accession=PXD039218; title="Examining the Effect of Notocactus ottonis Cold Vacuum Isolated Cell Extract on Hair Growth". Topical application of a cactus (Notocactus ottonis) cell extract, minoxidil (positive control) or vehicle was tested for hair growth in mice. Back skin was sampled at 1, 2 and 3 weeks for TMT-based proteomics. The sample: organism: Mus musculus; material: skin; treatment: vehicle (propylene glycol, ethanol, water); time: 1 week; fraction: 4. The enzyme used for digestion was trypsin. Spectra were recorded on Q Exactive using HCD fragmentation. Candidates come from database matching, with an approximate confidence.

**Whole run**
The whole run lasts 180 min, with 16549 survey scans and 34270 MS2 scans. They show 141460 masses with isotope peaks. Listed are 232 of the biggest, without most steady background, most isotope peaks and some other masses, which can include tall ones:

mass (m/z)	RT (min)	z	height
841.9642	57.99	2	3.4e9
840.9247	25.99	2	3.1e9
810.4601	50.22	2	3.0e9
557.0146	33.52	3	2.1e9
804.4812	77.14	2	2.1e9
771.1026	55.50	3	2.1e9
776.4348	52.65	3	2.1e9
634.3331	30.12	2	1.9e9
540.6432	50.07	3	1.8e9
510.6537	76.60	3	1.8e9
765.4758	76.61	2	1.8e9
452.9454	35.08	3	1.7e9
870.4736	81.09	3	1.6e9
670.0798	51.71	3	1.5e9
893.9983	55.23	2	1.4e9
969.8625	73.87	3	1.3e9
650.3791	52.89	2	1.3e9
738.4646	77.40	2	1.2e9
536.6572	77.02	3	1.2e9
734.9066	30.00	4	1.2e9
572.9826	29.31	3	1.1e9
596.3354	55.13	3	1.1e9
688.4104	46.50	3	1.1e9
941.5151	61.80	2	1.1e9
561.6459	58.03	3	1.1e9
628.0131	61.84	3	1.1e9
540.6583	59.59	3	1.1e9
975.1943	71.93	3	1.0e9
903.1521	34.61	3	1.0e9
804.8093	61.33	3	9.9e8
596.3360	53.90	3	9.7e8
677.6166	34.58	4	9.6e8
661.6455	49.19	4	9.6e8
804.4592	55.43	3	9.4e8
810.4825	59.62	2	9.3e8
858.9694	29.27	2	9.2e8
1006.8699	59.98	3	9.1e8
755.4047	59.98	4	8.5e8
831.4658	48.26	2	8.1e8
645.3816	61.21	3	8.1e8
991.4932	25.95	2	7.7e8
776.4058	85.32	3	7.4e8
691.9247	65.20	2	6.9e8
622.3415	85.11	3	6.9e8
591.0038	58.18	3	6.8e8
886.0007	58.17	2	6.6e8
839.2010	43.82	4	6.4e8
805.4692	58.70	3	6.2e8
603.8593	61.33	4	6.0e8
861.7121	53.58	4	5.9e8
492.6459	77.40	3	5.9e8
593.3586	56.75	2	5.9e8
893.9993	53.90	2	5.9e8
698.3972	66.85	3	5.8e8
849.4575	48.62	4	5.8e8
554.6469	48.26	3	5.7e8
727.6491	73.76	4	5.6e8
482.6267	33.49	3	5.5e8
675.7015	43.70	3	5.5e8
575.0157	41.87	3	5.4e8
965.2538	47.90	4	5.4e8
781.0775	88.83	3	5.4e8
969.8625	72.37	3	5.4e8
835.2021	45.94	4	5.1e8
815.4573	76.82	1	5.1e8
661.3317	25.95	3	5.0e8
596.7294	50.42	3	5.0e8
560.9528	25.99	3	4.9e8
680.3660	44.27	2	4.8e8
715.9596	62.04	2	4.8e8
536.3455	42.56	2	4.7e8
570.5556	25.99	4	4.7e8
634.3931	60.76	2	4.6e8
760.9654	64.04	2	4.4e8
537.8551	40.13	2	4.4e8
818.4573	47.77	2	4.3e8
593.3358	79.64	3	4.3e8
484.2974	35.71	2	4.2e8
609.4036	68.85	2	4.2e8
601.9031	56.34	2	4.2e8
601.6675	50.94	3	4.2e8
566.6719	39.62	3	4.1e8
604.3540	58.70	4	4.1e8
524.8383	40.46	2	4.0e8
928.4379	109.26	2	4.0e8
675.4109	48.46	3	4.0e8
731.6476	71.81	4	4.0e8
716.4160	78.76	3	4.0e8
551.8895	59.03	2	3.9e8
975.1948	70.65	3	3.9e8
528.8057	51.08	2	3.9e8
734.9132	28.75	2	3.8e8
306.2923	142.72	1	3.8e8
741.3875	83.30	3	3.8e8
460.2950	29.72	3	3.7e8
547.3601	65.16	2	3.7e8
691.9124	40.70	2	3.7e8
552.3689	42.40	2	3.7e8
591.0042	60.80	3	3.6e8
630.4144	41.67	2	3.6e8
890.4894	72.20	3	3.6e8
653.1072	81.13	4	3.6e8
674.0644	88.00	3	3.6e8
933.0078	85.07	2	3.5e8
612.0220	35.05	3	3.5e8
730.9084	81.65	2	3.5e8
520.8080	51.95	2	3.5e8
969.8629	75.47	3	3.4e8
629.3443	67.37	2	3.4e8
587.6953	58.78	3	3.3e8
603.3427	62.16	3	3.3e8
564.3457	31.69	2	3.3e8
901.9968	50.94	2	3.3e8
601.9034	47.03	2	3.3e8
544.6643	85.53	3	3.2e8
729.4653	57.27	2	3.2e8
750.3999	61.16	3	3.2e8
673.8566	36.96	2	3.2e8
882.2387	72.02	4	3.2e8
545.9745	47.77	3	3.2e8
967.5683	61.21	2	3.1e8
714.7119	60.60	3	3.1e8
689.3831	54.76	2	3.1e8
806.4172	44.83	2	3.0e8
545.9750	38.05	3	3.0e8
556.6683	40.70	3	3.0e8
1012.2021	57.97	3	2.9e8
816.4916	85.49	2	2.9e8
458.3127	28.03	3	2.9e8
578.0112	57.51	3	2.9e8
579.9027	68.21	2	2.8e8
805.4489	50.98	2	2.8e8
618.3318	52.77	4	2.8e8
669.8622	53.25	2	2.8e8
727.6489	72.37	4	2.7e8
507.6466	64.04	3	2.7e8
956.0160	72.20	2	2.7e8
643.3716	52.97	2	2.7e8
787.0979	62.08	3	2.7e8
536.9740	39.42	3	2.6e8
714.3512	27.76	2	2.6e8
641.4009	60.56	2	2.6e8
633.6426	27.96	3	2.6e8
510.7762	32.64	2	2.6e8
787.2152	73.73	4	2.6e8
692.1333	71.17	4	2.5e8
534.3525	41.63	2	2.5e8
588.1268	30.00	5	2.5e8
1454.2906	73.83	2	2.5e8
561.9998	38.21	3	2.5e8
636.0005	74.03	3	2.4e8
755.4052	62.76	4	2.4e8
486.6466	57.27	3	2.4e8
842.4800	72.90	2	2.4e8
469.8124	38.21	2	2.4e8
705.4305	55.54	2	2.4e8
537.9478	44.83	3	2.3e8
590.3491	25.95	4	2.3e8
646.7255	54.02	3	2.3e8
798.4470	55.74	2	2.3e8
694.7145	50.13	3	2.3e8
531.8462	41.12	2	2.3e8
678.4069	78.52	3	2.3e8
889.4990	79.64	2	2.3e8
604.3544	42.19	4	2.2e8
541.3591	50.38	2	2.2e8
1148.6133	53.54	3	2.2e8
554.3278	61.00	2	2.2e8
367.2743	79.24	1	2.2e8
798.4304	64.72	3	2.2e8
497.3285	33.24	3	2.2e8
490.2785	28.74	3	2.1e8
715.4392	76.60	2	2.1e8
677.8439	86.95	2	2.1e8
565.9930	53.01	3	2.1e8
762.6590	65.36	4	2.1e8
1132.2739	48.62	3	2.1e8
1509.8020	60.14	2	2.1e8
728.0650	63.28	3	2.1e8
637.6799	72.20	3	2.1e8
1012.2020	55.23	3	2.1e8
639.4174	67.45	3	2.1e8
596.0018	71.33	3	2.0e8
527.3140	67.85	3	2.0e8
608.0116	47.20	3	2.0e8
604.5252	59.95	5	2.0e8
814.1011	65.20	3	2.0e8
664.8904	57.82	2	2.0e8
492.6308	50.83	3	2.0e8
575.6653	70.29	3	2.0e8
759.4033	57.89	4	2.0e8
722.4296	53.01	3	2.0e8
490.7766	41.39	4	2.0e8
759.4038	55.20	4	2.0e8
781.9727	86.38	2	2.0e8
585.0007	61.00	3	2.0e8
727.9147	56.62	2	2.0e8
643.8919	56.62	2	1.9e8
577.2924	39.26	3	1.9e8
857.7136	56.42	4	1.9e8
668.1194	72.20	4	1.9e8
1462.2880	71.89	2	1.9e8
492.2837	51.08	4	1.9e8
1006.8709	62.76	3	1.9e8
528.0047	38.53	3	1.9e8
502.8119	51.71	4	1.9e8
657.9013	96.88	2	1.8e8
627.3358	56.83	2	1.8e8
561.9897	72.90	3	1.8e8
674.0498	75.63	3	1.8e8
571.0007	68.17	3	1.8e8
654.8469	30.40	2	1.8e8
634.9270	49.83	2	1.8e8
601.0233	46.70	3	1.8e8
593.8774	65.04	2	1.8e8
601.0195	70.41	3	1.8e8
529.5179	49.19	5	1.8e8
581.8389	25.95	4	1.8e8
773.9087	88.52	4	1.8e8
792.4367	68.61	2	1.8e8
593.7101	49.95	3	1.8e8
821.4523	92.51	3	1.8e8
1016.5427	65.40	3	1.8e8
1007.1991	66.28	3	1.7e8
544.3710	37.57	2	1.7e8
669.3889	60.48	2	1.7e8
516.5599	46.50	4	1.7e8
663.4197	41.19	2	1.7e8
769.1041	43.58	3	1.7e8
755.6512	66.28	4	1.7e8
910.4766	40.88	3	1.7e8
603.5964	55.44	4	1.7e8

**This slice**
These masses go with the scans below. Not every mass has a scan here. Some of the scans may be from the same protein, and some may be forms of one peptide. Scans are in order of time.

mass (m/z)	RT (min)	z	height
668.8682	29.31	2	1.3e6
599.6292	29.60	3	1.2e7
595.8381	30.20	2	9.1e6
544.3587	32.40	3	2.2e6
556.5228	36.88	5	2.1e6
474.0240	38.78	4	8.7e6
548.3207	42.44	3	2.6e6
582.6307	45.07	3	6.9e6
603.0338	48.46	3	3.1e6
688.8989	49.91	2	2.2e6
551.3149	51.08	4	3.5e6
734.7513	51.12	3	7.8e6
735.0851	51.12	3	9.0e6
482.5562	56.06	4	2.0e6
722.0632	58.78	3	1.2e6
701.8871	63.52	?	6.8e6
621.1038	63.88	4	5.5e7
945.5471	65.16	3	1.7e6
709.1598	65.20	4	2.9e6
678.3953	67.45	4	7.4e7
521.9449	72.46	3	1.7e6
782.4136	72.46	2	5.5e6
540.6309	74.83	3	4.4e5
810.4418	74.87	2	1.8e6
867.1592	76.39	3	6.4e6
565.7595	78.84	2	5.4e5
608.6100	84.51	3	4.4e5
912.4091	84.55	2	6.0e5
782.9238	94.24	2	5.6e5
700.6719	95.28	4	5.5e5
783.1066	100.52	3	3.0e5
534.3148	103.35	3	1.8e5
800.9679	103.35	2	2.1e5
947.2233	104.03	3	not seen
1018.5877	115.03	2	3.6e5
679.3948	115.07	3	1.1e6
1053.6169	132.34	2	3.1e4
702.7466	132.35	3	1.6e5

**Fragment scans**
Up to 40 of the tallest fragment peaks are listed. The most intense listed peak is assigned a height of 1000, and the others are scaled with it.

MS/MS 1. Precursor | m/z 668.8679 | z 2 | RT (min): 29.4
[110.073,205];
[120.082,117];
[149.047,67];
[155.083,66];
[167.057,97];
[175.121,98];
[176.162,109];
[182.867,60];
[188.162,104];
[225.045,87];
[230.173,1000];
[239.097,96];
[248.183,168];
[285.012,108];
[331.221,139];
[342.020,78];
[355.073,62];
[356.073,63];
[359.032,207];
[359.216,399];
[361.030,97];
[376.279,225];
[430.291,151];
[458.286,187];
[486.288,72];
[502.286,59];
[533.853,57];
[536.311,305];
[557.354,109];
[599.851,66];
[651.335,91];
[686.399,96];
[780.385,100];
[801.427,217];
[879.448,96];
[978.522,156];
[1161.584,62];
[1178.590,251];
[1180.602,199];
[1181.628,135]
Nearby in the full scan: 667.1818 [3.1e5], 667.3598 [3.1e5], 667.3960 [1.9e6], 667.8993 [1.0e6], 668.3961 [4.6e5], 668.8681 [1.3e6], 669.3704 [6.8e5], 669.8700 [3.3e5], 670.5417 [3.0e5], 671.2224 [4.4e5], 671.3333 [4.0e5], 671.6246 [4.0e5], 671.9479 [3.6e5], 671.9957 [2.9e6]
Rank 1: [+229.1629]-EVVEDC[+57.0215]K[+229.1629] - near certain
Protein: Keratin, type II cytoskeletal 72 (Krt72, Q6IME9, Mus musculus) (or a close relative)
Fragment assignments: 230.17 tag ion, 331.22 a1, 359.22 b1, 376.28 y1, 430.29 a2, 458.29 b2, 536.31 y2, 557.35 b3, 651.34 y3, 686.40 b4, 780.39 y4, 801.43 b5, 879.45 y5, 978.52 y6

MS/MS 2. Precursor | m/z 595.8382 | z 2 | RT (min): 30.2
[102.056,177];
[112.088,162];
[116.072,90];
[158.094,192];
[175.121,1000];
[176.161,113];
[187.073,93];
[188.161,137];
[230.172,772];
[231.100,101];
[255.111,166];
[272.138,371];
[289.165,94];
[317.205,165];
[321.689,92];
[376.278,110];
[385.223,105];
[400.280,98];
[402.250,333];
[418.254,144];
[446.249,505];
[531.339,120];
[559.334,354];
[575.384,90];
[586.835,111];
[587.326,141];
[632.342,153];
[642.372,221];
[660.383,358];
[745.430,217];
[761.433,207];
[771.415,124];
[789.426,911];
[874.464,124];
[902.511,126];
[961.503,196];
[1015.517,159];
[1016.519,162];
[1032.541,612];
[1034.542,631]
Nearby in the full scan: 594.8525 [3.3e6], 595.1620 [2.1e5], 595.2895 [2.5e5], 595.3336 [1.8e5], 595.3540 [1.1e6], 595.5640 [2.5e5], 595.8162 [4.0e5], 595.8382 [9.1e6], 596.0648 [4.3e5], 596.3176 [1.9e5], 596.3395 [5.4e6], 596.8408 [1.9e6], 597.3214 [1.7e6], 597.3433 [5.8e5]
Rank 1: [+229.1629]-SEITEINR - near certain
Protein: Keratin, type II cytoskeletal 72 (Krt72, Q6IME9, Mus musculus) (or a close relative)
Fragment assignments: 102.06 imm E, 112.09 imm R-NH3, 158.09 y1-NH3, 175.12 y1, 230.17 tag ion, 231.10 int. TE, 272.14 y2-NH3, 289.17 y2, 317.21 b1, 385.22 y3-NH3, 402.25 y3, 418.25 a2, 446.25 b2, 531.34 a3, 559.33 b3, 586.84 precursor-H2O^2+, 587.33 precursor-NH3^2+, 632.34 y5, 642.37 b4-H2O, 660.38 b4, 745.43 y6, 761.43 a5, 771.42 b5-H2O, 789.43 b5, 874.46 y7, 902.51 b6

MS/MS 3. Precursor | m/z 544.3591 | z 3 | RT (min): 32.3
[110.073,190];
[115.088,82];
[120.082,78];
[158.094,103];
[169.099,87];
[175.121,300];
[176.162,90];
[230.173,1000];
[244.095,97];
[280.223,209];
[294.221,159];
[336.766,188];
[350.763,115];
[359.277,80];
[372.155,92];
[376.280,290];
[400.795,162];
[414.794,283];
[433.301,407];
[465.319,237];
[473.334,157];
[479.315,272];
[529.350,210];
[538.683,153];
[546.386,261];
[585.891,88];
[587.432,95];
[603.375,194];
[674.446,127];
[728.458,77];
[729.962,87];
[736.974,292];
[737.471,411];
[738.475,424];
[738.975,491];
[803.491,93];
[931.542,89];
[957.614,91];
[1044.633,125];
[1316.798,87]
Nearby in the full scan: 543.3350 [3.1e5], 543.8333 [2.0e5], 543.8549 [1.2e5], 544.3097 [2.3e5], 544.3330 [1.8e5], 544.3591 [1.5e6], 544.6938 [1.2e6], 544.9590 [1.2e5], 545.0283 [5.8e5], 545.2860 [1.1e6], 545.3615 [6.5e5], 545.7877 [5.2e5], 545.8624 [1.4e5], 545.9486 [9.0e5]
Rank 1: [+229.1629]-K[+229.1629]LQEQLGK[+229.1629] - near certain
Protein: Ribosome-binding protein 1 (Rrbp1, Q99PL5, Mus musculus)
Fragment assignments: 230.17 tag ion, 294.22 b1^2+, 350.76 b2^2+, 376.28 y1, 414.79 b3^2+, 433.30 y2, 479.32 b4^2+, 538.68 precursor-NH3^3+, 546.39 y3, 587.43 b1, 674.45 y4, 803.49 y5, 931.54 y6, 957.61 b4, 1044.63 y7

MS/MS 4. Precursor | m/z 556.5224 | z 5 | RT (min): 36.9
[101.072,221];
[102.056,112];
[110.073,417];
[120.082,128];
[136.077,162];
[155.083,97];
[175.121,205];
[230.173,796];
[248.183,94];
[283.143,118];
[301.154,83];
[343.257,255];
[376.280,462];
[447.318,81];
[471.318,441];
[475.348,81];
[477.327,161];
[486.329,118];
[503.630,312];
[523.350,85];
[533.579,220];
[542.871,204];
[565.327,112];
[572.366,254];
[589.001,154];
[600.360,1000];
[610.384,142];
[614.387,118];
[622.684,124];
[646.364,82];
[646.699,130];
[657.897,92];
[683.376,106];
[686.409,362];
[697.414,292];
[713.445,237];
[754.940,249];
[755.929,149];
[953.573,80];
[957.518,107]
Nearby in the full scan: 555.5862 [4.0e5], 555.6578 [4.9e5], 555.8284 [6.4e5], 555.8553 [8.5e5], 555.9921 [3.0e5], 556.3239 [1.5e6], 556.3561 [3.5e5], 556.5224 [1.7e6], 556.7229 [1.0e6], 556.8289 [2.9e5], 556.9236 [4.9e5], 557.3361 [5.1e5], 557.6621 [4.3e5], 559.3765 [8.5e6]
Rank 1: [+229.1629]-IQELQATAGQHGDDLK[+229.1629]HTK[+229.1629] with an M+1 precursor - near certain
Protein: Keratin, type II cytoskeletal 72 (Krt72, Q6IME9, Mus musculus) (or a close relative)
Fragment assignments: 101.07 imm Q, 102.06 imm E, 110.07 imm H, 230.17 tag ion, 283.14 int. QAT-H2O, 301.15 int. QAT, 343.26 b1, 376.28 y1, 471.32 b2, 477.33 y2, 486.33 y4^2+, 503.63 y9^3+, 542.87 y5^2+, 565.33 y11^3+, 572.37 a3, 589.00 y12^3+, 600.36 b3, 614.39 y3, 622.68 y13^3+, 646.36 y14^3+, 646.70 y14^3+ M+1, 657.90 y7^2+, 686.41 y8^2+, 713.45 b4, 754.94 y9^2+

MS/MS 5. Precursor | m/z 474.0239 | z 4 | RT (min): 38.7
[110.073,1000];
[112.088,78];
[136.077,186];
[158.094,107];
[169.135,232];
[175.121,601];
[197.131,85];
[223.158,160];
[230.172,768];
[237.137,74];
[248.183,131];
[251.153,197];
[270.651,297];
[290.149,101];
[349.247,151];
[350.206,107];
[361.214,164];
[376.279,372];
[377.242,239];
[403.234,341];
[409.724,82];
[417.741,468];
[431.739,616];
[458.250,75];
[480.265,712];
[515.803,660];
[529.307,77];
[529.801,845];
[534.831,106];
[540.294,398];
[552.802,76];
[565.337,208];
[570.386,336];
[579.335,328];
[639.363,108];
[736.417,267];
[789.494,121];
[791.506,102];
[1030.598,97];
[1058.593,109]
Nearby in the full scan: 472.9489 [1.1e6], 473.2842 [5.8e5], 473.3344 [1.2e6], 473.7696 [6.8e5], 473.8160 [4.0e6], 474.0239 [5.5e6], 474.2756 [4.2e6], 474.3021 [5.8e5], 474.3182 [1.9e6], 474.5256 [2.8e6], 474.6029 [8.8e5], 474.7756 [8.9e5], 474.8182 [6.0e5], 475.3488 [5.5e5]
Rank 1: [+229.1629]-DRPTYPVVPVHLDR - near certain
Protein: Ribonuclease 2B (Rnase2b, O35292, Mus musculus)
Fragment assignments: 110.07 imm H, 112.09 imm R-NH3, 136.08 imm Y, 158.09 y1-NH3, 169.14 int. PV-CO, 175.12 y1, 197.13 int. PV, 230.17 tag ion, 237.14 int. VH, 251.15 b2^2+, 270.65 y4^2+, 290.15 y2, 350.21 b4^2+, 403.23 y3, 431.74 b5^2+, 480.27 b6^2+, 529.80 b7^2+, 540.29 y4, 579.34 b8^2+, 639.36 y5, 736.42 y6, 1030.60 a7, 1058.59 b7

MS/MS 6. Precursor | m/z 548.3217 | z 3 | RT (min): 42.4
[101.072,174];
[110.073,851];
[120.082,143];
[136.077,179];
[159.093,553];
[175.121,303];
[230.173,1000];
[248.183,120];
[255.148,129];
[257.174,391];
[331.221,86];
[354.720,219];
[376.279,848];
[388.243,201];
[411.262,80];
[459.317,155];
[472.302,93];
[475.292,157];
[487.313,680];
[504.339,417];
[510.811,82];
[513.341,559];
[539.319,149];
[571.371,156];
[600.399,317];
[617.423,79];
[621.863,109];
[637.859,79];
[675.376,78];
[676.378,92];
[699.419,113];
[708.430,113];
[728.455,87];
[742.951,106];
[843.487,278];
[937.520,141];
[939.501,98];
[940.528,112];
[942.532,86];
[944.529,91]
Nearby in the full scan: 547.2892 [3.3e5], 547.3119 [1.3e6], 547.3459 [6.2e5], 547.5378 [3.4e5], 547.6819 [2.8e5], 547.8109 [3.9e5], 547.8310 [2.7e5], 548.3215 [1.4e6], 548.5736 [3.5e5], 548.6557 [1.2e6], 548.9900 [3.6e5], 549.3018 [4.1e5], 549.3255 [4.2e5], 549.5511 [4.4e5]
Rank 1: [+229.1629]-TGVIQDTWHK[+229.1629] - near certain
Protein: Ribosome-binding protein 1 (Rrbp1, Q99PL5, Mus musculus)
Fragment assignments: 101.07 imm Q, 110.07 imm H, 159.09 imm W, 230.17 tag ion, 257.17 y2^2+, 331.22 b1, 376.28 y1, 388.24 b2, 459.32 a3, 487.31 b3, 513.34 y2, 600.40 b4, 699.42 y3, 728.46 b5, 843.49 b6, 944.53 b7

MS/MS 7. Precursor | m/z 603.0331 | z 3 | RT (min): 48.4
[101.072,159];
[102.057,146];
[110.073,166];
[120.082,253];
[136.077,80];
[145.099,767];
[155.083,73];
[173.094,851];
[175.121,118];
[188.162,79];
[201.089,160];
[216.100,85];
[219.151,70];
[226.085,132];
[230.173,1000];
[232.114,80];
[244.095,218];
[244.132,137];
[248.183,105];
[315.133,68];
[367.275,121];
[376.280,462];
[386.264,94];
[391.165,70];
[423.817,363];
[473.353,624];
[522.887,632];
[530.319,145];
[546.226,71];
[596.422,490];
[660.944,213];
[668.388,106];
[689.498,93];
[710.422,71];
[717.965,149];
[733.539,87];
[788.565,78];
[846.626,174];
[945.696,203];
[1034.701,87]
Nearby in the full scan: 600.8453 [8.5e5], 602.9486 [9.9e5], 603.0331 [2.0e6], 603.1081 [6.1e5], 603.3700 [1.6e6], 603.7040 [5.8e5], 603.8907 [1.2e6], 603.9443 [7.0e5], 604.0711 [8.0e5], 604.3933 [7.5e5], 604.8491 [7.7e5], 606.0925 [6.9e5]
Rank 1: TAAENEFVVLK[+229.1629]K[+229.1629] - near certain
Protein: Keratin, type II cytoskeletal 72 (Krt72, Q6IME9, Mus musculus) (or a close relative)
Fragment assignments: 102.06 imm E, 120.08 imm F, 145.10 a2, 155.08 b2-H2O, 173.09 b2, 201.09 int. AE, 216.10 int. EN-CO, 226.09 int. EN-H2O, 230.17 tag ion, 244.10 int. EN, 244.13 b3, 315.13 int. AEN, 367.28 y2^2+, 376.28 y1, 391.17 int. NEF, 423.82 y3^2+, 473.35 y4^2+, 522.89 y5^2+, 596.42 y6^2+, 660.94 y7^2+, 717.97 y8^2+, 733.54 y2, 846.63 y3, 945.70 y4

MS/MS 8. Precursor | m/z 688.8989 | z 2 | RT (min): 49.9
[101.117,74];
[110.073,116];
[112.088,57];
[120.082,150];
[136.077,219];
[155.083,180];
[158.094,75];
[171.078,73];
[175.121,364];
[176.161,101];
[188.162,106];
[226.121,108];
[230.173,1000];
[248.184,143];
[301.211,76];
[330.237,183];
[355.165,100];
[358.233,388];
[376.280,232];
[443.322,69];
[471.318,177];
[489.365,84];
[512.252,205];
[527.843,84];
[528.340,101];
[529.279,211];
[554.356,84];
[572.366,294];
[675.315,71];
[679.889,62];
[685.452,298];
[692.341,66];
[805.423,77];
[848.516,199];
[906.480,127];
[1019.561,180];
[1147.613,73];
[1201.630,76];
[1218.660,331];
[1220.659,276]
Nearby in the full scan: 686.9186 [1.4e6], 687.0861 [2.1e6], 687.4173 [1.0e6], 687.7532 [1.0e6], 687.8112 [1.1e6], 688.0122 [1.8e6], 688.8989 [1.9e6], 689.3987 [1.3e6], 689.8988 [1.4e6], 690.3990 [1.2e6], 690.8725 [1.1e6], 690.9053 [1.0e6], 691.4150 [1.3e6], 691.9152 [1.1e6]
Rank 1: [+229.1629]-QLTLYPGAER - near certain
Protein: Keratin, type II cytoskeletal 72 (Krt72, Q6IME9, Mus musculus) (or a close relative)
Fragment assignments: 112.09 imm R-NH3, 136.08 imm Y, 155.08 int. PG, 158.09 y1-NH3, 175.12 y1, 226.12 int. PGA, 230.17 tag ion, 330.24 a1, 355.17 int. PGAE, 358.23 b1, 443.32 a2, 471.32 b2, 512.25 y5-NH3, 529.28 y5, 554.36 b3-H2O, 572.37 b3, 675.32 y6-NH3, 679.89 precursor-H2O^2+, 685.45 b4, 692.34 y6, 805.42 y7, 848.52 b5, 906.48 y8, 1019.56 y9

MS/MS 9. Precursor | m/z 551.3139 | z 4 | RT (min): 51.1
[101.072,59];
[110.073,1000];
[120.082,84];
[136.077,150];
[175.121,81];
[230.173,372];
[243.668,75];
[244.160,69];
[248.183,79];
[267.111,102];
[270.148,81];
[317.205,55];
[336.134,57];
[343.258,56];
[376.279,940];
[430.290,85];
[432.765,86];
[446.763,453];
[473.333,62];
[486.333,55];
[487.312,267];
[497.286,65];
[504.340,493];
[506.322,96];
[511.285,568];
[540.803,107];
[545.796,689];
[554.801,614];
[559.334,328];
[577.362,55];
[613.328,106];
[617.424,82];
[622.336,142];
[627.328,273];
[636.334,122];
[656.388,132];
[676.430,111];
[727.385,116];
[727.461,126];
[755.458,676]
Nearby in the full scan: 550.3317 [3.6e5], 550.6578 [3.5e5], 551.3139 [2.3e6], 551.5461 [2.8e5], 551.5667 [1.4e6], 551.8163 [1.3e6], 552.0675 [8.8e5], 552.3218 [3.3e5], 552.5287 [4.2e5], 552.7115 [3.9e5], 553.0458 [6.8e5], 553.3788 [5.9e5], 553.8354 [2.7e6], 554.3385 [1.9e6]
Rank 1: [+229.1629]-SLEPVHESYISNLQK[+229.1629] - near certain
Protein: Keratin, type II cytoskeletal 72 (Krt72, Q6IME9, Mus musculus) (or a close relative)
Fragment assignments: 101.07 imm Q, 110.07 imm H, 136.08 imm Y, 230.17 tag ion, 244.16 y2-NH3^2+, 267.11 int. HE, 317.21 b1, 376.28 y1, 430.29 b2, 446.76 b6^2+, 487.31 y2-NH3, 504.34 y2, 511.29 b7^2+, 545.80 b8-H2O^2+, 554.80 b8^2+, 559.33 b3, 617.42 y3, 627.33 b9-H2O^2+, 636.33 b9^2+, 656.39 b4, 727.39 b11-H2O^2+, 727.46 a5, 755.46 b5

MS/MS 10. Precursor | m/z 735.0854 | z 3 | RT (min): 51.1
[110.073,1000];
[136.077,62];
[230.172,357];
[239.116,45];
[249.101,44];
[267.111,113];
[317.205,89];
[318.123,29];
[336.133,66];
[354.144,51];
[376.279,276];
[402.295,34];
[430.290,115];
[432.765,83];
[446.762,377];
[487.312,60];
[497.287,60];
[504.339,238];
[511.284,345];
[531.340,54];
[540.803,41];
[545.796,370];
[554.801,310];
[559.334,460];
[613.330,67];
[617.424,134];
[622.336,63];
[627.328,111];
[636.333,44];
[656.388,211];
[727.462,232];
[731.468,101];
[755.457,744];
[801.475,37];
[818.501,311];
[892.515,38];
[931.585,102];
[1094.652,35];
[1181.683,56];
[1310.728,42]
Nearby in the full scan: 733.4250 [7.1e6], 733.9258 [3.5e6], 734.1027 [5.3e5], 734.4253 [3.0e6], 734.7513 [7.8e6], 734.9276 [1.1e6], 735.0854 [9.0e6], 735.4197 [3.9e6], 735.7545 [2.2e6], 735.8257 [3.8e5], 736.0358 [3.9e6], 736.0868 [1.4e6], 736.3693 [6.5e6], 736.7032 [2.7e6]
Rank 1: [+229.1629]-SLEPVHESYISNLQK[+229.1629] with an M+1 precursor - near certain
Protein: Keratin, type II cytoskeletal 72 (Krt72, Q6IME9, Mus musculus) (or a close relative)
Fragment assignments: 110.07 imm H, 136.08 imm Y, 230.17 tag ion, 239.12 int. HE-CO, 249.10 int. HE-H2O, 267.11 int. HE, 317.21 b1, 336.13 int. HES-H2O, 354.14 int. HES, 376.28 y1, 402.30 a2, 430.29 b2, 446.76 b6^2+, 487.31 y2-NH3, 504.34 y2, 511.28 b7^2+, 531.34 a3, 545.80 b8-H2O^2+, 554.80 b8^2+, 559.33 b3, 617.42 y3, 627.33 b9-H2O^2+, 636.33 b9^2+, 656.39 b4, 727.46 a5, 731.47 y4, 755.46 b5, 801.48 y5-NH3, 818.50 y5, 892.52 b6, 931.59 y6, 1094.65 y7, 1181.68 y8, 1310.73 y9

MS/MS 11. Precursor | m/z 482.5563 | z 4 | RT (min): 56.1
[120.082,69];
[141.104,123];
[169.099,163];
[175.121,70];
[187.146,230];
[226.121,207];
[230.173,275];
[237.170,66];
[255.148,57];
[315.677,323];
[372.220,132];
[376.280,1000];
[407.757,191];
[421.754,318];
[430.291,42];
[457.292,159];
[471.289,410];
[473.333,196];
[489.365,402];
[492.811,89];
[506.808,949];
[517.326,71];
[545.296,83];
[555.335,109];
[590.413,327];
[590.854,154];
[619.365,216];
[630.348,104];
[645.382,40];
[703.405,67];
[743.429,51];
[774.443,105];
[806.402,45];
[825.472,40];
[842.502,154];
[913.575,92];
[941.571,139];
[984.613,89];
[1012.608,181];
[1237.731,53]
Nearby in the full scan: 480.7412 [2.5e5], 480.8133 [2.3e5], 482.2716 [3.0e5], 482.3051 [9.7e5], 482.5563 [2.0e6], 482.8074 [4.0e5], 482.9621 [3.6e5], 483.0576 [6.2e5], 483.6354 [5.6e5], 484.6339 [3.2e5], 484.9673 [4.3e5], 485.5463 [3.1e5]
Rank 1: [+229.1629]-REDLVVAPAGVTLK[+229.1629] with an M+1 precursor - near certain
Protein: Inosine-5'-monophosphate dehydrogenase 2 (Impdh2, P24547, Mus musculus)
Fragment assignments: 141.10 int. AP-CO, 169.10 int. AP, 226.12 int. PAG, 230.17 tag ion, 315.68 b3^2+, 372.22 b4^2+, 376.28 y1, 421.75 b5^2+, 471.29 b6^2+, 489.37 y2, 506.81 b7^2+, 555.34 b8^2+, 590.41 y3, 590.85 b9^2+, 619.37 b10^2+, 630.35 b3, 743.43 b4, 825.47 b5-NH3, 842.50 b5, 913.58 a6, 941.57 b6, 984.61 a7, 1012.61 b7, 1237.73 b10

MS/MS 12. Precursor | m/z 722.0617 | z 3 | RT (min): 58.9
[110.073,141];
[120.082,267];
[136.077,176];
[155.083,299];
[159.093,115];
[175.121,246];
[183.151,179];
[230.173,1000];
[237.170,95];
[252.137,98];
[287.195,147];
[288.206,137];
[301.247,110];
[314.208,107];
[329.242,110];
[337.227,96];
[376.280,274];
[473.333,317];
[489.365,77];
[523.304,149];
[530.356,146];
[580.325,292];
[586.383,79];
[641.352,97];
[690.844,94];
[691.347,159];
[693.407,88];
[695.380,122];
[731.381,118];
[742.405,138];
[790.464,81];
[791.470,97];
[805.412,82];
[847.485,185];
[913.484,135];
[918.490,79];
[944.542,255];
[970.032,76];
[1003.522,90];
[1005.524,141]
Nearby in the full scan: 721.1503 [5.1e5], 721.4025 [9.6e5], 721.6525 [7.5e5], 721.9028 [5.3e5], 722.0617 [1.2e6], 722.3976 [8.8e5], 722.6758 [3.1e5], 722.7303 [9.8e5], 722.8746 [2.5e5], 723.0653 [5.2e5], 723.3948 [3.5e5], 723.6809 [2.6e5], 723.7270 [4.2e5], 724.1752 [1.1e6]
Rank 1: [+229.1629]-VGMGSGSIC[+57.0215]ITQEAAPK[+229.1629] - very likely
Protein: a variant or close relative of Inosine-5'-monophosphate dehydrogenase 2 (Impdh2, P24547, Mus musculus)
Fragment assignments: 230.17 tag ion, 237.17 y2^2+, 301.25 a1, 329.24 b1, 376.28 y1, 473.33 y2, 805.41 b7, 918.49 b8

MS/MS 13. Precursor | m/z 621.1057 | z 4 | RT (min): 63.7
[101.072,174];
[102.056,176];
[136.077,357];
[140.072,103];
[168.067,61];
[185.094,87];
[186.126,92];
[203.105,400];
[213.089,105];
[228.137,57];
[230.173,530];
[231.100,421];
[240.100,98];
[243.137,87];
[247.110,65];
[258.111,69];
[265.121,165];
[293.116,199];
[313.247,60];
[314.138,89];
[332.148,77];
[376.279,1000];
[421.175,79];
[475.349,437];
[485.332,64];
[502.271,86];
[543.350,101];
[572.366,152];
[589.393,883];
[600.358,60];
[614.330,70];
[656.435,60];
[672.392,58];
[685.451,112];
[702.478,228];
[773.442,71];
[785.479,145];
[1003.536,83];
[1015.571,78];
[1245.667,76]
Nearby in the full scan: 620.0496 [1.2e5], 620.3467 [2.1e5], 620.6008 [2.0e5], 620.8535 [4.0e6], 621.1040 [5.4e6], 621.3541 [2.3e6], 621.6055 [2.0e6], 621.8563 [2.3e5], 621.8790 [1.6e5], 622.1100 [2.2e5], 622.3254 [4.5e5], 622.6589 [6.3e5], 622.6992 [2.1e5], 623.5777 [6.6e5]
Rank 1: TETEGQK[+229.1629]LEYEQLLDVK[+229.1629] - likely
Fragment assignments: 101.07 imm Q, 102.06 imm E, 136.08 imm Y, 203.11 a2, 213.09 b2-H2O, 230.17 tag ion, 231.10 b2, 240.10 int. EQ-H2O, 243.14 int. LE, 258.11 int. EQ, 265.12 int. EY-CO, 293.12 int. EY, 314.14 b3-H2O, 332.15 b3, 376.28 y1, 421.18 int. YEQ, 475.35 y2, 502.27 b7^2+, 543.35 int. GQK[+229.1629], 572.37 y3-H2O, 614.33 b9-H2O^2+, 656.44 int. GQK[+229.1629]L, 672.39 int. EGQK[+229.1629], 685.45 y4-H2O, 1003.54 b7, 1245.67 b9

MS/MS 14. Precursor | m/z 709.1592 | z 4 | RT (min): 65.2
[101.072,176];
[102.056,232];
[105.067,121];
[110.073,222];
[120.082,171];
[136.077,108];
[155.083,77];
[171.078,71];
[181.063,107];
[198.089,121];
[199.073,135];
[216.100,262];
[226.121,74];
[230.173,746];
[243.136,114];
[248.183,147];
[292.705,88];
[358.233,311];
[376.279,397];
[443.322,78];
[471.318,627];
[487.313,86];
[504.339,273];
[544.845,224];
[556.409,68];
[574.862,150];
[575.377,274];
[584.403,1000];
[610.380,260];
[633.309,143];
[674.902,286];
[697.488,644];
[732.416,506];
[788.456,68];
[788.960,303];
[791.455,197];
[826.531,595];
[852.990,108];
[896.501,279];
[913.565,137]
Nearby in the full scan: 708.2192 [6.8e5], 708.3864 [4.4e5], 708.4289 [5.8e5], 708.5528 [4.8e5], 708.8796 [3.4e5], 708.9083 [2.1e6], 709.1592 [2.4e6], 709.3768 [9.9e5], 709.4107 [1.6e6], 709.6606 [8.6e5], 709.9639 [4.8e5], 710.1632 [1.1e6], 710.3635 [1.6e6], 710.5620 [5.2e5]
Rank 1: [+229.1629]-QLLLESQSQLDEAK[+229.1629]SEAQK[+229.1629] with an M+1 precursor - very likely
Protein: Ribosome-binding protein 1 (Rrbp1, Q99PL5, Mus musculus)
Fragment assignments: 101.07 imm Q, 102.06 imm E, 198.09 int. SQ-H2O, 216.10 int. SQ, 230.17 tag ion, 243.14 int. LE, 358.23 b1, 376.28 y1, 443.32 a2, 471.32 b2, 487.31 y2-NH3, 504.34 y2, 556.41 a3, 574.86 y6^2+, 575.38 y3, 584.40 b3, 610.38 y7^2+, 674.90 y8^2+, 697.49 b4, 732.42 y9^2+, 788.96 y10^2+, 791.46 y5, 826.53 b5, 852.99 y11^2+, 896.50 y12^2+, 913.57 b6

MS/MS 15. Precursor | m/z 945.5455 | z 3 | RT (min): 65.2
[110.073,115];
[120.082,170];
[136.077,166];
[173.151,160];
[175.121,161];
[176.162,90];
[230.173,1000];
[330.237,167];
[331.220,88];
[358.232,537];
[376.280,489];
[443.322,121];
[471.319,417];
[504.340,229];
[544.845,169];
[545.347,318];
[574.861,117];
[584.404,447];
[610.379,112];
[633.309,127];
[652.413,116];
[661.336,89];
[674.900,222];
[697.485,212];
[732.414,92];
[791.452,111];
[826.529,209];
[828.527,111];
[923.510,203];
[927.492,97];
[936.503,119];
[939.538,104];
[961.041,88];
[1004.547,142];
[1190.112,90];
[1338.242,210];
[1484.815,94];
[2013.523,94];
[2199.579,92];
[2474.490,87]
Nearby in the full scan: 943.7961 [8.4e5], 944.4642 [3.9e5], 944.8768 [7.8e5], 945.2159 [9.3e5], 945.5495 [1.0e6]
Rank 1: [+229.1629]-QLLLESQSQLDEAK[+229.1629]SEAQK[+229.1629] with an M+2 precursor - very likely
Protein: Ribosome-binding protein 1 (Rrbp1, Q99PL5, Mus musculus)
Fragment assignments: 230.17 tag ion, 330.24 a1, 358.23 b1, 376.28 y1, 443.32 a2, 471.32 b2, 504.34 y2, 574.86 y6^2+, 584.40 b3, 610.38 y7^2+, 674.90 y8^2+, 697.49 b4, 732.41 y9^2+, 791.45 y5, 826.53 b5, 1484.82 b11

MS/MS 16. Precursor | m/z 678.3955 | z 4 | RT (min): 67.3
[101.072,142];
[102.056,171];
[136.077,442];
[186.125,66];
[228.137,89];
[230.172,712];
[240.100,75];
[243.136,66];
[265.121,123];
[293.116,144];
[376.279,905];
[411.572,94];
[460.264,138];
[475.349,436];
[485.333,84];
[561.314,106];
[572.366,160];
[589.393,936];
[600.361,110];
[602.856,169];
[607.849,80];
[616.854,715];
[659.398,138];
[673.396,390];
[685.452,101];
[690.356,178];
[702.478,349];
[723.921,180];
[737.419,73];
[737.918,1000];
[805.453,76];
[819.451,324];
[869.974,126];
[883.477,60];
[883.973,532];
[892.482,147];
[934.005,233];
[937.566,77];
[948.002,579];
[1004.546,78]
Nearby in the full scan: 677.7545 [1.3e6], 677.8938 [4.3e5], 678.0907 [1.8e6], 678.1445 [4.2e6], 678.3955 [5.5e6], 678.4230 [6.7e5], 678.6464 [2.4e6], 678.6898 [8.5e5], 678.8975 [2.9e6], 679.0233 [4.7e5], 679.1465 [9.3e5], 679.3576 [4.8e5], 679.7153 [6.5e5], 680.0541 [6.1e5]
Rank 1: [+229.1629]-TETEGQK[+229.1629]LEYEQLLNVK[+229.1629] with an M+1 precursor - very likely
Protein: Keratin, type I cytoskeletal 25 (Krt25, Q8VCW2, Mus musculus) (or a close relative)
Fragment assignments: 101.07 imm Q, 102.06 imm E, 136.08 imm Y, 228.14 int. LN, 230.17 tag ion, 243.14 int. LE, 265.12 int. EY-CO, 293.12 int. EY, 376.28 y1, 460.26 b2, 475.35 y2, 561.31 b3, 572.37 y3-NH3, 589.39 y3, 607.85 b7-H2O^2+, 616.85 b7^2+, 673.40 b8^2+, 685.45 y4-NH3, 690.36 b4, 702.48 y4, 737.92 b9^2+, 819.45 b10^2+, 883.97 b11^2+, 948.00 b12^2+, 1004.55 b13^2+

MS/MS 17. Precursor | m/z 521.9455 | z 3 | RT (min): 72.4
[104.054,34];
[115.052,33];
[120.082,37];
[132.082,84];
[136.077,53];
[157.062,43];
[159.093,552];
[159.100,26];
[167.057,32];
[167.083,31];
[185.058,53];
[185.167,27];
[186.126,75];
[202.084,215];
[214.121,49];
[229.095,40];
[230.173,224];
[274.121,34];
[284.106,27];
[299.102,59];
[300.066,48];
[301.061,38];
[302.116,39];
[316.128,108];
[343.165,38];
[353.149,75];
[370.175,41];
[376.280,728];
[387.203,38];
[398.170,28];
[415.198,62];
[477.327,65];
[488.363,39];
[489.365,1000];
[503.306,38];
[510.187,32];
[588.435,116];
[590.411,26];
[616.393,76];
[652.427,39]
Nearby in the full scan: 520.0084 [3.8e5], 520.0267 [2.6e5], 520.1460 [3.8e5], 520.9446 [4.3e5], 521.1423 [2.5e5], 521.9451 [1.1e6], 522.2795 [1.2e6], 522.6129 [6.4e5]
Rank 1: SNNVEMDWVLK[+229.1629] - near certain
Protein: Heterogeneous nuclear ribonucleoprotein H (Hnrnph1, O35737, Mus musculus)
Fragment assignments: 104.05 imm M, 159.09 imm W, 185.06 b2-NH3, 186.13 int. NV-CO, 202.08 b2, 214.12 int. NV, 229.10 int. NN, 230.17 tag ion, 274.12 int. DW-CO, 299.10 b3-NH3, 302.12 int. DW, 316.13 b3, 343.17 int. NVE, 376.28 y1, 387.20 a4, 398.17 b4-NH3, 415.20 b4, 489.37 y2, 588.44 y3

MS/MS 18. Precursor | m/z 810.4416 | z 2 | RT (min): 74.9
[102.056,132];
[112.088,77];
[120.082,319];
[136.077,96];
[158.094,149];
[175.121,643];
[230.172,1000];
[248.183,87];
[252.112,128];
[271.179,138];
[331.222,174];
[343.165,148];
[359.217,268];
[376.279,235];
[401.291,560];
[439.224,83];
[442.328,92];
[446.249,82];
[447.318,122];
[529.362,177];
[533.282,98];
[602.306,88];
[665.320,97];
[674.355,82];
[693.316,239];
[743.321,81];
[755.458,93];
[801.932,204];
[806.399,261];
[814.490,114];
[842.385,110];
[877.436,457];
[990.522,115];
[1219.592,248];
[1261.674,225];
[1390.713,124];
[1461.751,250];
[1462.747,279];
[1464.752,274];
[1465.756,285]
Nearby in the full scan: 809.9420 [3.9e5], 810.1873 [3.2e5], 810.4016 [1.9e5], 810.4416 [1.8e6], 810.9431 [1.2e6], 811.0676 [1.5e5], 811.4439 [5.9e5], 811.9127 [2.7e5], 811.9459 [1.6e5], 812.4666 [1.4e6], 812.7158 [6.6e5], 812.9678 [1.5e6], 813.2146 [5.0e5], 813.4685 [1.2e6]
Rank 1: [+229.1629]-ESSC[+57.0215]LALNDLLR - near certain
Protein: Proteasome adapter and scaffold protein ECM29 (Ecpas, Q6PDI5, Mus musculus)
Fragment assignments: 102.06 imm E, 112.09 imm R-NH3, 158.09 y1-NH3, 175.12 y1, 230.17 tag ion, 271.18 y2-NH3, 331.22 a1, 343.17 int. LND, 359.22 b1, 401.29 y3, 446.25 b2, 533.28 b3, 665.32 a4, 693.32 b4, 801.93 precursor-NH3^2+, 806.40 b5, 814.49 y7, 877.44 b6, 990.52 b7, 1219.59 b9, 1261.67 y11

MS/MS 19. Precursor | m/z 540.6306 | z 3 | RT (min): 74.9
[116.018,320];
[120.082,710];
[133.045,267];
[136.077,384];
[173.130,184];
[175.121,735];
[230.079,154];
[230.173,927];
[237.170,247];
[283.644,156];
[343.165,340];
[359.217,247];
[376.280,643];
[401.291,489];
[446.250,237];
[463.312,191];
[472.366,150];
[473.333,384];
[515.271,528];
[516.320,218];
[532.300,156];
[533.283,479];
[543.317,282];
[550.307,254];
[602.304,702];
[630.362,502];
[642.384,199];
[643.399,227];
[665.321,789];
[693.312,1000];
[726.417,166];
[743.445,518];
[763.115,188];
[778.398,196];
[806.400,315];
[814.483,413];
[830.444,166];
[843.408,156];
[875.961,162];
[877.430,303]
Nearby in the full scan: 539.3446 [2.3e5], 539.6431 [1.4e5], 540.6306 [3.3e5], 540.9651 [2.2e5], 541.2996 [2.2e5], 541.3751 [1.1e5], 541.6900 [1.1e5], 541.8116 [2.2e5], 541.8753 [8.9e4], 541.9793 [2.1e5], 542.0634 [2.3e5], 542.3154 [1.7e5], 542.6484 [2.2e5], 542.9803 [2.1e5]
The same neutral mass as scan 18, at another charge and at about the same time. Shared peaks include scan 18's b2, b3, b4, b5, b6, y1, y3 and y7.
Rank 1: [+229.1629]-ESSC[+57.0215]LALNDLLR - near certain
Protein: Proteasome adapter and scaffold protein ECM29 (Ecpas, Q6PDI5, Mus musculus)
Fragment assignments: 133.05 imm C(cam), 175.12 y1, 230.08 int. ND, 230.17 tag ion, 343.17 int. LND, 359.22 b1, 401.29 y3, 446.25 b2, 515.27 b3-H2O, 516.32 y4, 533.28 b3, 630.36 y5, 665.32 a4, 693.31 b4, 726.42 y6-NH3, 743.45 y6, 806.40 b5, 814.48 y7, 877.43 b6

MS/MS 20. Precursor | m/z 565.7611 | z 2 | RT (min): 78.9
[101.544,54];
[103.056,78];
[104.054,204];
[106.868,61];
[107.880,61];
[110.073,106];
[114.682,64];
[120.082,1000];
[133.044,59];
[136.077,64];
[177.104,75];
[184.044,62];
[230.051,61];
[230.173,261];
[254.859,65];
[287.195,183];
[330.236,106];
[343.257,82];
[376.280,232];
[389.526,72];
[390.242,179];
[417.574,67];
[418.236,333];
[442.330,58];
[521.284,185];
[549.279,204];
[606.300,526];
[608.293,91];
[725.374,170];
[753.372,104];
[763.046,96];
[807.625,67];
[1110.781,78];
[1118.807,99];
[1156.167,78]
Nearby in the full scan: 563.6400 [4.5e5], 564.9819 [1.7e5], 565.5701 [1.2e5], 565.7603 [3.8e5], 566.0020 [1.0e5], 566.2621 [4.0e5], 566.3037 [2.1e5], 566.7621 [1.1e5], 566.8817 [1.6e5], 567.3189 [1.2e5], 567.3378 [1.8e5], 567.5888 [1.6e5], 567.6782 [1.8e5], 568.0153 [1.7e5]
Rank 1: [+229.1629]-GMMGFNNM - very likely
Protein: Signal recognition particle subunit SRP54 (Srp54, P14576, Mus musculus)
Fragment assignments: 104.05 imm M, 120.08 imm F, 230.17 tag ion, 287.20 b1, 390.24 a2, 418.24 b2, 521.28 a3, 549.28 b3, 606.30 b4, 725.37 a5, 753.37 b5

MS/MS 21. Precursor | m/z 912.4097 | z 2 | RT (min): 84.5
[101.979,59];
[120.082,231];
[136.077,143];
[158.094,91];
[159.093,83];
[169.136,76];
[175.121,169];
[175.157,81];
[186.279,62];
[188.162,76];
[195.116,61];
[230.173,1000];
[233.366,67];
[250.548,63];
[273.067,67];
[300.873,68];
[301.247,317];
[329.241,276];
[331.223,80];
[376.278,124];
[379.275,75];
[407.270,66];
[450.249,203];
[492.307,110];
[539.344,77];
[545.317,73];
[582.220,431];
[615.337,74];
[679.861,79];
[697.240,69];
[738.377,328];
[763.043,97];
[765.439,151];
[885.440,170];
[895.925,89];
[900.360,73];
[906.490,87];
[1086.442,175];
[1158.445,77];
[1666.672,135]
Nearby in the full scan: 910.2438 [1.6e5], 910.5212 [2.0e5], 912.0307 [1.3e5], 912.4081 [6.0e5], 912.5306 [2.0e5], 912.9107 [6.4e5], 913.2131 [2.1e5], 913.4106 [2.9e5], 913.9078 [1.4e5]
Rank 1: [+229.1629]-VYMDFLEDC[+57.0215]C[+57.0215]SR - near certain
Protein: Afamin (Afm, O89020, Mus musculus)
Fragment assignments: 120.08 imm F, 136.08 imm Y, 158.09 y1-NH3, 175.12 y1, 230.17 tag ion, 301.25 a1, 329.24 b1, 492.31 b2, 582.22 y4, 697.24 y5, 738.38 b4, 885.44 b5, 1086.44 y8

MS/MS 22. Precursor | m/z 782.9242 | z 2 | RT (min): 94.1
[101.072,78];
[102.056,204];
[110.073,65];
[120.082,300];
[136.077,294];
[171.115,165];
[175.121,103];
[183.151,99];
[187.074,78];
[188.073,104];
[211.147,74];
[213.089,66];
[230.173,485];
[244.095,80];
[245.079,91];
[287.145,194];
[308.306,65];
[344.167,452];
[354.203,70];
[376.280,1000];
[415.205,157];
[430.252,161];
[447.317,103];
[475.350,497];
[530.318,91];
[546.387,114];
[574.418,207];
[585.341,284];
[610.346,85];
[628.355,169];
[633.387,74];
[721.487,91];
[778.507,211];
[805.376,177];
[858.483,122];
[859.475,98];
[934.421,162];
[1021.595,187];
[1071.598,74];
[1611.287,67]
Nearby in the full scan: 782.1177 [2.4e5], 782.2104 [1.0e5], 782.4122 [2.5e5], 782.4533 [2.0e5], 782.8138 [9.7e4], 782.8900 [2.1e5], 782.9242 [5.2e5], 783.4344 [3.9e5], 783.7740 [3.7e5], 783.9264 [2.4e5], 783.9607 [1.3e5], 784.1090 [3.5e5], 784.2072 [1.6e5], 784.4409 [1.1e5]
Rank 1: [+42.0106]-MLGAEGGEGFVVK[+229.1629] - near certain
Protein: Heterogeneous nuclear ribonucleoprotein H (Hnrnph1, O35737, Mus musculus)
Fragment assignments: 102.06 imm E, 120.08 imm F, 171.12 int. LG, 187.07 int. EG, 230.17 tag ion, 244.10 int. EGG, 287.15 b2, 344.17 b3, 376.28 y1, 415.21 b4, 475.35 y2, 574.42 y3, 721.49 y4, 778.51 y5, 1021.60 y8

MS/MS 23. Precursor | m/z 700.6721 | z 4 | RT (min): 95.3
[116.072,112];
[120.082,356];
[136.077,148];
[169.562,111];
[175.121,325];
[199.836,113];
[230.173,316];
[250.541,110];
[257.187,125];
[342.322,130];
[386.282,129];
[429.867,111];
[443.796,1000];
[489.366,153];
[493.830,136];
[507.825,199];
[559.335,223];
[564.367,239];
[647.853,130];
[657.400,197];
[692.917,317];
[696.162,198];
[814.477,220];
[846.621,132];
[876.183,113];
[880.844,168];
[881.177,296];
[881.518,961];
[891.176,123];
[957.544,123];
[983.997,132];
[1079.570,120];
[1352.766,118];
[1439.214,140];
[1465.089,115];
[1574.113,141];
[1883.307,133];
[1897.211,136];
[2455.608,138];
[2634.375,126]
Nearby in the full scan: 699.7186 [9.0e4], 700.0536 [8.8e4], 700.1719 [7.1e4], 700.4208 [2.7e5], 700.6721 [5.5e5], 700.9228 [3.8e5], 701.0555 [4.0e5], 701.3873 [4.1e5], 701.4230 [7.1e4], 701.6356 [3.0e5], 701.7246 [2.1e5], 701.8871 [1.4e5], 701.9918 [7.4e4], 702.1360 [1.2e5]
Rank 1: [+229.1629]-AK[+229.1629]LDQLEGALQQAK[+229.1629]EELAR with an M+1 precursor - very likely
Protein: Keratin, type II cytoskeletal 72 (Krt72, Q6IME9, Mus musculus) (or a close relative)
Fragment assignments: 175.12 y1, 230.17 tag ion, 386.28 b3^2+, 443.80 b4^2+, 507.83 b5^2+, 564.37 b6^2+, 657.40 b8^2+, 692.92 b9^2+, 696.16 precursor-NH3^4+

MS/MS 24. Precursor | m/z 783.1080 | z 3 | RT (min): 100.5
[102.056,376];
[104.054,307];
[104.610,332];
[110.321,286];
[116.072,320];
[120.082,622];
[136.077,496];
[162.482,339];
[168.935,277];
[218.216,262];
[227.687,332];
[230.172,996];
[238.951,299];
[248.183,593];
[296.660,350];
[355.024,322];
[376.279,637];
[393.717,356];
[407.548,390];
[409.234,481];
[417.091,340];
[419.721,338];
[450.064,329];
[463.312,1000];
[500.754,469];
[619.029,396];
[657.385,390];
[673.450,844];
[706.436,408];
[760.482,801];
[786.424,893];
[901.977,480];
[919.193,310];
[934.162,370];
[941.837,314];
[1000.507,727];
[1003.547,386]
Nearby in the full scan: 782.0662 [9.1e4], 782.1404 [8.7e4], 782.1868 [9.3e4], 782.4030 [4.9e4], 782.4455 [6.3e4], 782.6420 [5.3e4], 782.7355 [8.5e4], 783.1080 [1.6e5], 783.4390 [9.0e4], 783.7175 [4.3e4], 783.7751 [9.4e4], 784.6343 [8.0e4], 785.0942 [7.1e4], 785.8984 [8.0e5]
Rank 1: [+229.1629]-AEINEMTIIVEDSPLSK[+229.1629] - very likely
Protein: Kelch-like protein 31 (Klhl31, Q8BWA5, Mus musculus)
Fragment assignments: 102.06 imm E, 104.05 imm M, 230.17 tag ion, 376.28 y1, 463.31 y2, 657.39 b4, 673.45 y4, 760.48 y5, 786.42 b5, 1000.51 b7-H2O

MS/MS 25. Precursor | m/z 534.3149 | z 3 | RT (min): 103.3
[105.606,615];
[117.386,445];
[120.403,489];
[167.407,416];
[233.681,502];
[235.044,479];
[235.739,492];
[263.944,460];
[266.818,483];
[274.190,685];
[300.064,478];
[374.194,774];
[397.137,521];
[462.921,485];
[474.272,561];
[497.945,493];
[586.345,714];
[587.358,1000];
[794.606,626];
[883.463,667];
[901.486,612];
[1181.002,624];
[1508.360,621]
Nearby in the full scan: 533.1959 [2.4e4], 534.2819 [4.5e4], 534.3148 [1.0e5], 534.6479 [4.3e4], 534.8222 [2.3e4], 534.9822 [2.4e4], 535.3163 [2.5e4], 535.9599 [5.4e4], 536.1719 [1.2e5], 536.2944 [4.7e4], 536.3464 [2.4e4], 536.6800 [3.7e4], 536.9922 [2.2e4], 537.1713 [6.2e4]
Rank 1: [+229.1629]-QLDLDSILAEVR - very likely
Protein: Keratin, type II cytoskeletal 72 (Krt72, Q6IME9, Mus musculus) (or a close relative)
Fragment assignments: 274.19 y2, 474.27 y4, 586.35 b3, 587.36 y5, 901.49 b6

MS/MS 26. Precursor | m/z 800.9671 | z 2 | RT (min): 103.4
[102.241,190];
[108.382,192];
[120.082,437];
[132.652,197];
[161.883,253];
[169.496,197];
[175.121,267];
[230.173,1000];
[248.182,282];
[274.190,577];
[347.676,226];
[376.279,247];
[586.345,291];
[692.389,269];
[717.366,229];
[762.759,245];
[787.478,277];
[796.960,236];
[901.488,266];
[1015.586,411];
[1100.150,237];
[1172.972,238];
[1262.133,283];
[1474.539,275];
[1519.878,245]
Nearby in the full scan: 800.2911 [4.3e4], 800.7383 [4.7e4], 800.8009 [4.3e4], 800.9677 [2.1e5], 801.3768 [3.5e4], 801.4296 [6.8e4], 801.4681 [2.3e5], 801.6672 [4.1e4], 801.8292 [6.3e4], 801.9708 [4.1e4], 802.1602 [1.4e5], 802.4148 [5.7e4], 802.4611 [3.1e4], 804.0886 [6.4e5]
Same neutral mass as scan 25, in a different charge state and at about the same time. The peaks in common include that scan's b3, b6 and y2.
Rank 1: [+229.1629]-QLDLDSILAEVR - very likely
Protein: Keratin, type II cytoskeletal 72 (Krt72, Q6IME9, Mus musculus) (or a close relative)
Fragment assignments: 175.12 y1, 230.17 tag ion, 274.19 y2, 586.35 b3, 787.48 y7, 901.49 b6, 1015.59 y9

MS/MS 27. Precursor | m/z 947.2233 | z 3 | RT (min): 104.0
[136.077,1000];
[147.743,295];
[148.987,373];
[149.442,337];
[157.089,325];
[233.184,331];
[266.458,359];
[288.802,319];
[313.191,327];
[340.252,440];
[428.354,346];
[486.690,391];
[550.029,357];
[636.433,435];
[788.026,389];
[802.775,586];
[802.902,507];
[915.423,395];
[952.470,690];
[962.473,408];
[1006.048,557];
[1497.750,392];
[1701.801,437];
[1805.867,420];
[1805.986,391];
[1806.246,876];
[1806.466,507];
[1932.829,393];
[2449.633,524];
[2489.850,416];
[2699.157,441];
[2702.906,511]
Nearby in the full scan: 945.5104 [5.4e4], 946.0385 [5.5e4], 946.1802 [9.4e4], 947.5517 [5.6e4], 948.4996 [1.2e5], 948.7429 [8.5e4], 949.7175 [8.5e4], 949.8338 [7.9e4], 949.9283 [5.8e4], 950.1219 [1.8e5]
Rank 1: no peptide assigned

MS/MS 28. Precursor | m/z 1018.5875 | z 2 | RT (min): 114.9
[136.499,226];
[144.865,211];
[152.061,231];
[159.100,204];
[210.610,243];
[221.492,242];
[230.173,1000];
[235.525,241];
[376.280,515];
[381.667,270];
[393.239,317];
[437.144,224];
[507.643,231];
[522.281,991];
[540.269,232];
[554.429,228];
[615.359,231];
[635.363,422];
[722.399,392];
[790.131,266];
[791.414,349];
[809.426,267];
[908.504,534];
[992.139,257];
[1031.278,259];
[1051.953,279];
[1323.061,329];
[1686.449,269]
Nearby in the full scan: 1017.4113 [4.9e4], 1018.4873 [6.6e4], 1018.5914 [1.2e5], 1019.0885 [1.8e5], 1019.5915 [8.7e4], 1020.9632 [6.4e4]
Rank 1: [+229.1629]-YEISSVPTFLFFK[+229.1629] - near certain
Protein: Glutaredoxin-3 (Glrx3, Q9CQM9, Mus musculus)
Fragment assignments: 230.17 tag ion, 376.28 y1, 393.24 b1, 522.28 b2, 635.36 b3, 722.40 b4, 791.41 b5-H2O, 809.43 b5, 908.50 b6

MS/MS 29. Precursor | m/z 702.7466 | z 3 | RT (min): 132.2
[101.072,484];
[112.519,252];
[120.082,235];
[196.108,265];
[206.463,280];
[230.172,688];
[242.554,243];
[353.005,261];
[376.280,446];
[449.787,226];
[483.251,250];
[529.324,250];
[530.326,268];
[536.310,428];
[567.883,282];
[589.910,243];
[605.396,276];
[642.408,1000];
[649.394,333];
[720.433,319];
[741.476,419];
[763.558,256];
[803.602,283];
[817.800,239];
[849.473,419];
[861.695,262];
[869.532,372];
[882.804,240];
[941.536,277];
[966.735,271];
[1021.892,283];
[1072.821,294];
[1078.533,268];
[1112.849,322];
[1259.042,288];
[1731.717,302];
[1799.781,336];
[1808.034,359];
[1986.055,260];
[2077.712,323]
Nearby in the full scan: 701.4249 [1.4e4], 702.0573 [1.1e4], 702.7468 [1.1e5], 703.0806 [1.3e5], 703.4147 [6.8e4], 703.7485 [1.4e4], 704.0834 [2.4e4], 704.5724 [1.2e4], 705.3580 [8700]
Rank 1: [+229.1629]-DIALVQQLFEALC[+57.0215]K[+229.1629] - near certain
Protein: Proteasome adapter and scaffold protein ECM29 (Ecpas, Q6PDI5, Mus musculus)
Fragment assignments: 101.07 imm Q, 120.08 imm F, 230.17 tag ion, 376.28 y1, 529.32 b3, 536.31 y2, 642.41 b4, 649.39 y3, 720.43 y4, 741.48 b5, 849.47 y5, 869.53 b6

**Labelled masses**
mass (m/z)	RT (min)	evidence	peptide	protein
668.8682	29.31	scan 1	[+229.1629]-EVVEDC[+57.0215]K[+229.1629]	Krt72 (or a close relative)
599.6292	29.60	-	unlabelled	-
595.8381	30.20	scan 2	[+229.1629]-SEITEINR	Krt72 (or a close relative)
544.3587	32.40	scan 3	[+229.1629]-K[+229.1629]LQEQLGK[+229.1629]	Rrbp1
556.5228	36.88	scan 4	[+229.1629]-IQELQATAGQHGDDLK[+229.1629]HTK[+229.1629] with an M+1 precursor	Krt72 (or a close relative)
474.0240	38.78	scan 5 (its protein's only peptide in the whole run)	[+229.1629]-DRPTYPVVPVHLDR	Rnase2b (rests on one peptide)
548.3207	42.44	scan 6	[+229.1629]-TGVIQDTWHK[+229.1629]	Rrbp1
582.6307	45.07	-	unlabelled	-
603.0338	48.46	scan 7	TAAENEFVVLK[+229.1629]K[+229.1629]	Krt72 (or a close relative)
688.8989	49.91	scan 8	[+229.1629]-QLTLYPGAER	Krt72 (or a close relative)
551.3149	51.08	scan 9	[+229.1629]-SLEPVHESYISNLQK[+229.1629]	Krt72 (or a close relative)
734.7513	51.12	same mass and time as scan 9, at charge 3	[+229.1629]-SLEPVHESYISNLQK[+229.1629]	Krt72 (or a close relative)
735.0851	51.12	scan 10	[+229.1629]-SLEPVHESYISNLQK[+229.1629] with an M+1 precursor	Krt72 (or a close relative)
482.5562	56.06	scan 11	[+229.1629]-REDLVVAPAGVTLK[+229.1629] with an M+1 precursor	Impdh2
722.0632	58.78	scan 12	[+229.1629]-VGMGSGSIC[+57.0215]ITQEAAPK[+229.1629]	a variant or close relative of Impdh2
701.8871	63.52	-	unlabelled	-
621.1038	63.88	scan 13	TETEGQK[+229.1629]LEYEQLLDVK[+229.1629] (uncertain)	-
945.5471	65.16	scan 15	[+229.1629]-QLLLESQSQLDEAK[+229.1629]SEAQK[+229.1629] with an M+2 precursor	Rrbp1
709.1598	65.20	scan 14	[+229.1629]-QLLLESQSQLDEAK[+229.1629]SEAQK[+229.1629] with an M+1 precursor	Rrbp1
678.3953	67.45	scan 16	[+229.1629]-TETEGQK[+229.1629]LEYEQLLNVK[+229.1629] with an M+1 precursor	Krt25 (or a close relative)
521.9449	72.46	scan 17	SNNVEMDWVLK[+229.1629]	Hnrnph1
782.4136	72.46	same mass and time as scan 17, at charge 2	SNNVEMDWVLK[+229.1629]	Hnrnph1
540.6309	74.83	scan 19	[+229.1629]-ESSC[+57.0215]LALNDLLR	Ecpas
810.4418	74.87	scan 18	[+229.1629]-ESSC[+57.0215]LALNDLLR	Ecpas
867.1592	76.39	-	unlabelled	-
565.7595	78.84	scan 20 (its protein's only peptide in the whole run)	[+229.1629]-GMMGFNNM	Srp54 (rests on one peptide)
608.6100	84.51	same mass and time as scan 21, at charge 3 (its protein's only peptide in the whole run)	[+229.1629]-VYMDFLEDC[+57.0215]C[+57.0215]SR	Afm (rests on one peptide)
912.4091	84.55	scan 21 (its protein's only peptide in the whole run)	[+229.1629]-VYMDFLEDC[+57.0215]C[+57.0215]SR	Afm (rests on one peptide)
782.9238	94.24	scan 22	[+42.0106]-MLGAEGGEGFVVK[+229.1629]	Hnrnph1
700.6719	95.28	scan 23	[+229.1629]-AK[+229.1629]LDQLEGALQQAK[+229.1629]EELAR with an M+1 precursor	Krt72 (or a close relative)
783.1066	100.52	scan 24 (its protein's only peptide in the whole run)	[+229.1629]-AEINEMTIIVEDSPLSK[+229.1629]	Klhl31 (rests on one peptide)
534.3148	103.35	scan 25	[+229.1629]-QLDLDSILAEVR	Krt72 (or a close relative)
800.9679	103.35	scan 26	[+229.1629]-QLDLDSILAEVR	Krt72 (or a close relative)
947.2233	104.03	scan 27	unlabelled	-
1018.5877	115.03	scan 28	[+229.1629]-YEISSVPTFLFFK[+229.1629]	Glrx3
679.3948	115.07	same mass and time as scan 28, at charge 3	[+229.1629]-YEISSVPTFLFFK[+229.1629]	Glrx3
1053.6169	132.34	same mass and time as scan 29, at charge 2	[+229.1629]-DIALVQQLFEALC[+57.0215]K[+229.1629]	Ecpas
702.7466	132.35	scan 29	[+229.1629]-DIALVQQLFEALC[+57.0215]K[+229.1629]	Ecpas

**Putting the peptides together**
- Scans 1, 2, 4, 7, 8, 9, 10, 23, 25 and 26: 8 peptides of Keratin, type II cytoskeletal 72 (Krt72, Q6IME9, Mus musculus). These scans cover residues 4-13, 180-194, 215-221, 232-243, 298-309, 331-357 and 396-414 of its 520 residues.
- Scans 3, 6, 14 and 15: 3 peptides of Ribosome-binding protein 1 (Rrbp1, Q99PL5, Mus musculus). These scans cover residues 881-890, 1427-1445 and 1585-1592 of its 1605 residues.
- Scans 11 and 12: 2 peptides of Inosine-5'-monophosphate dehydrogenase 2 (Impdh2, P24547, Mus musculus) or of its close relatives.
- Scans 17 and 22: 2 peptides of Heterogeneous nuclear ribonucleoprotein H (Hnrnph1, O35737, Mus musculus). These scans cover residues 2-14 and 88-98 of its 449 residues.
- Scans 18, 19 and 29: 2 peptides of Proteasome adapter and scaffold protein ECM29 (Ecpas, Q6PDI5, Mus musculus). These scans cover residues 432-445 and 1175-1186 of its 1840 residues.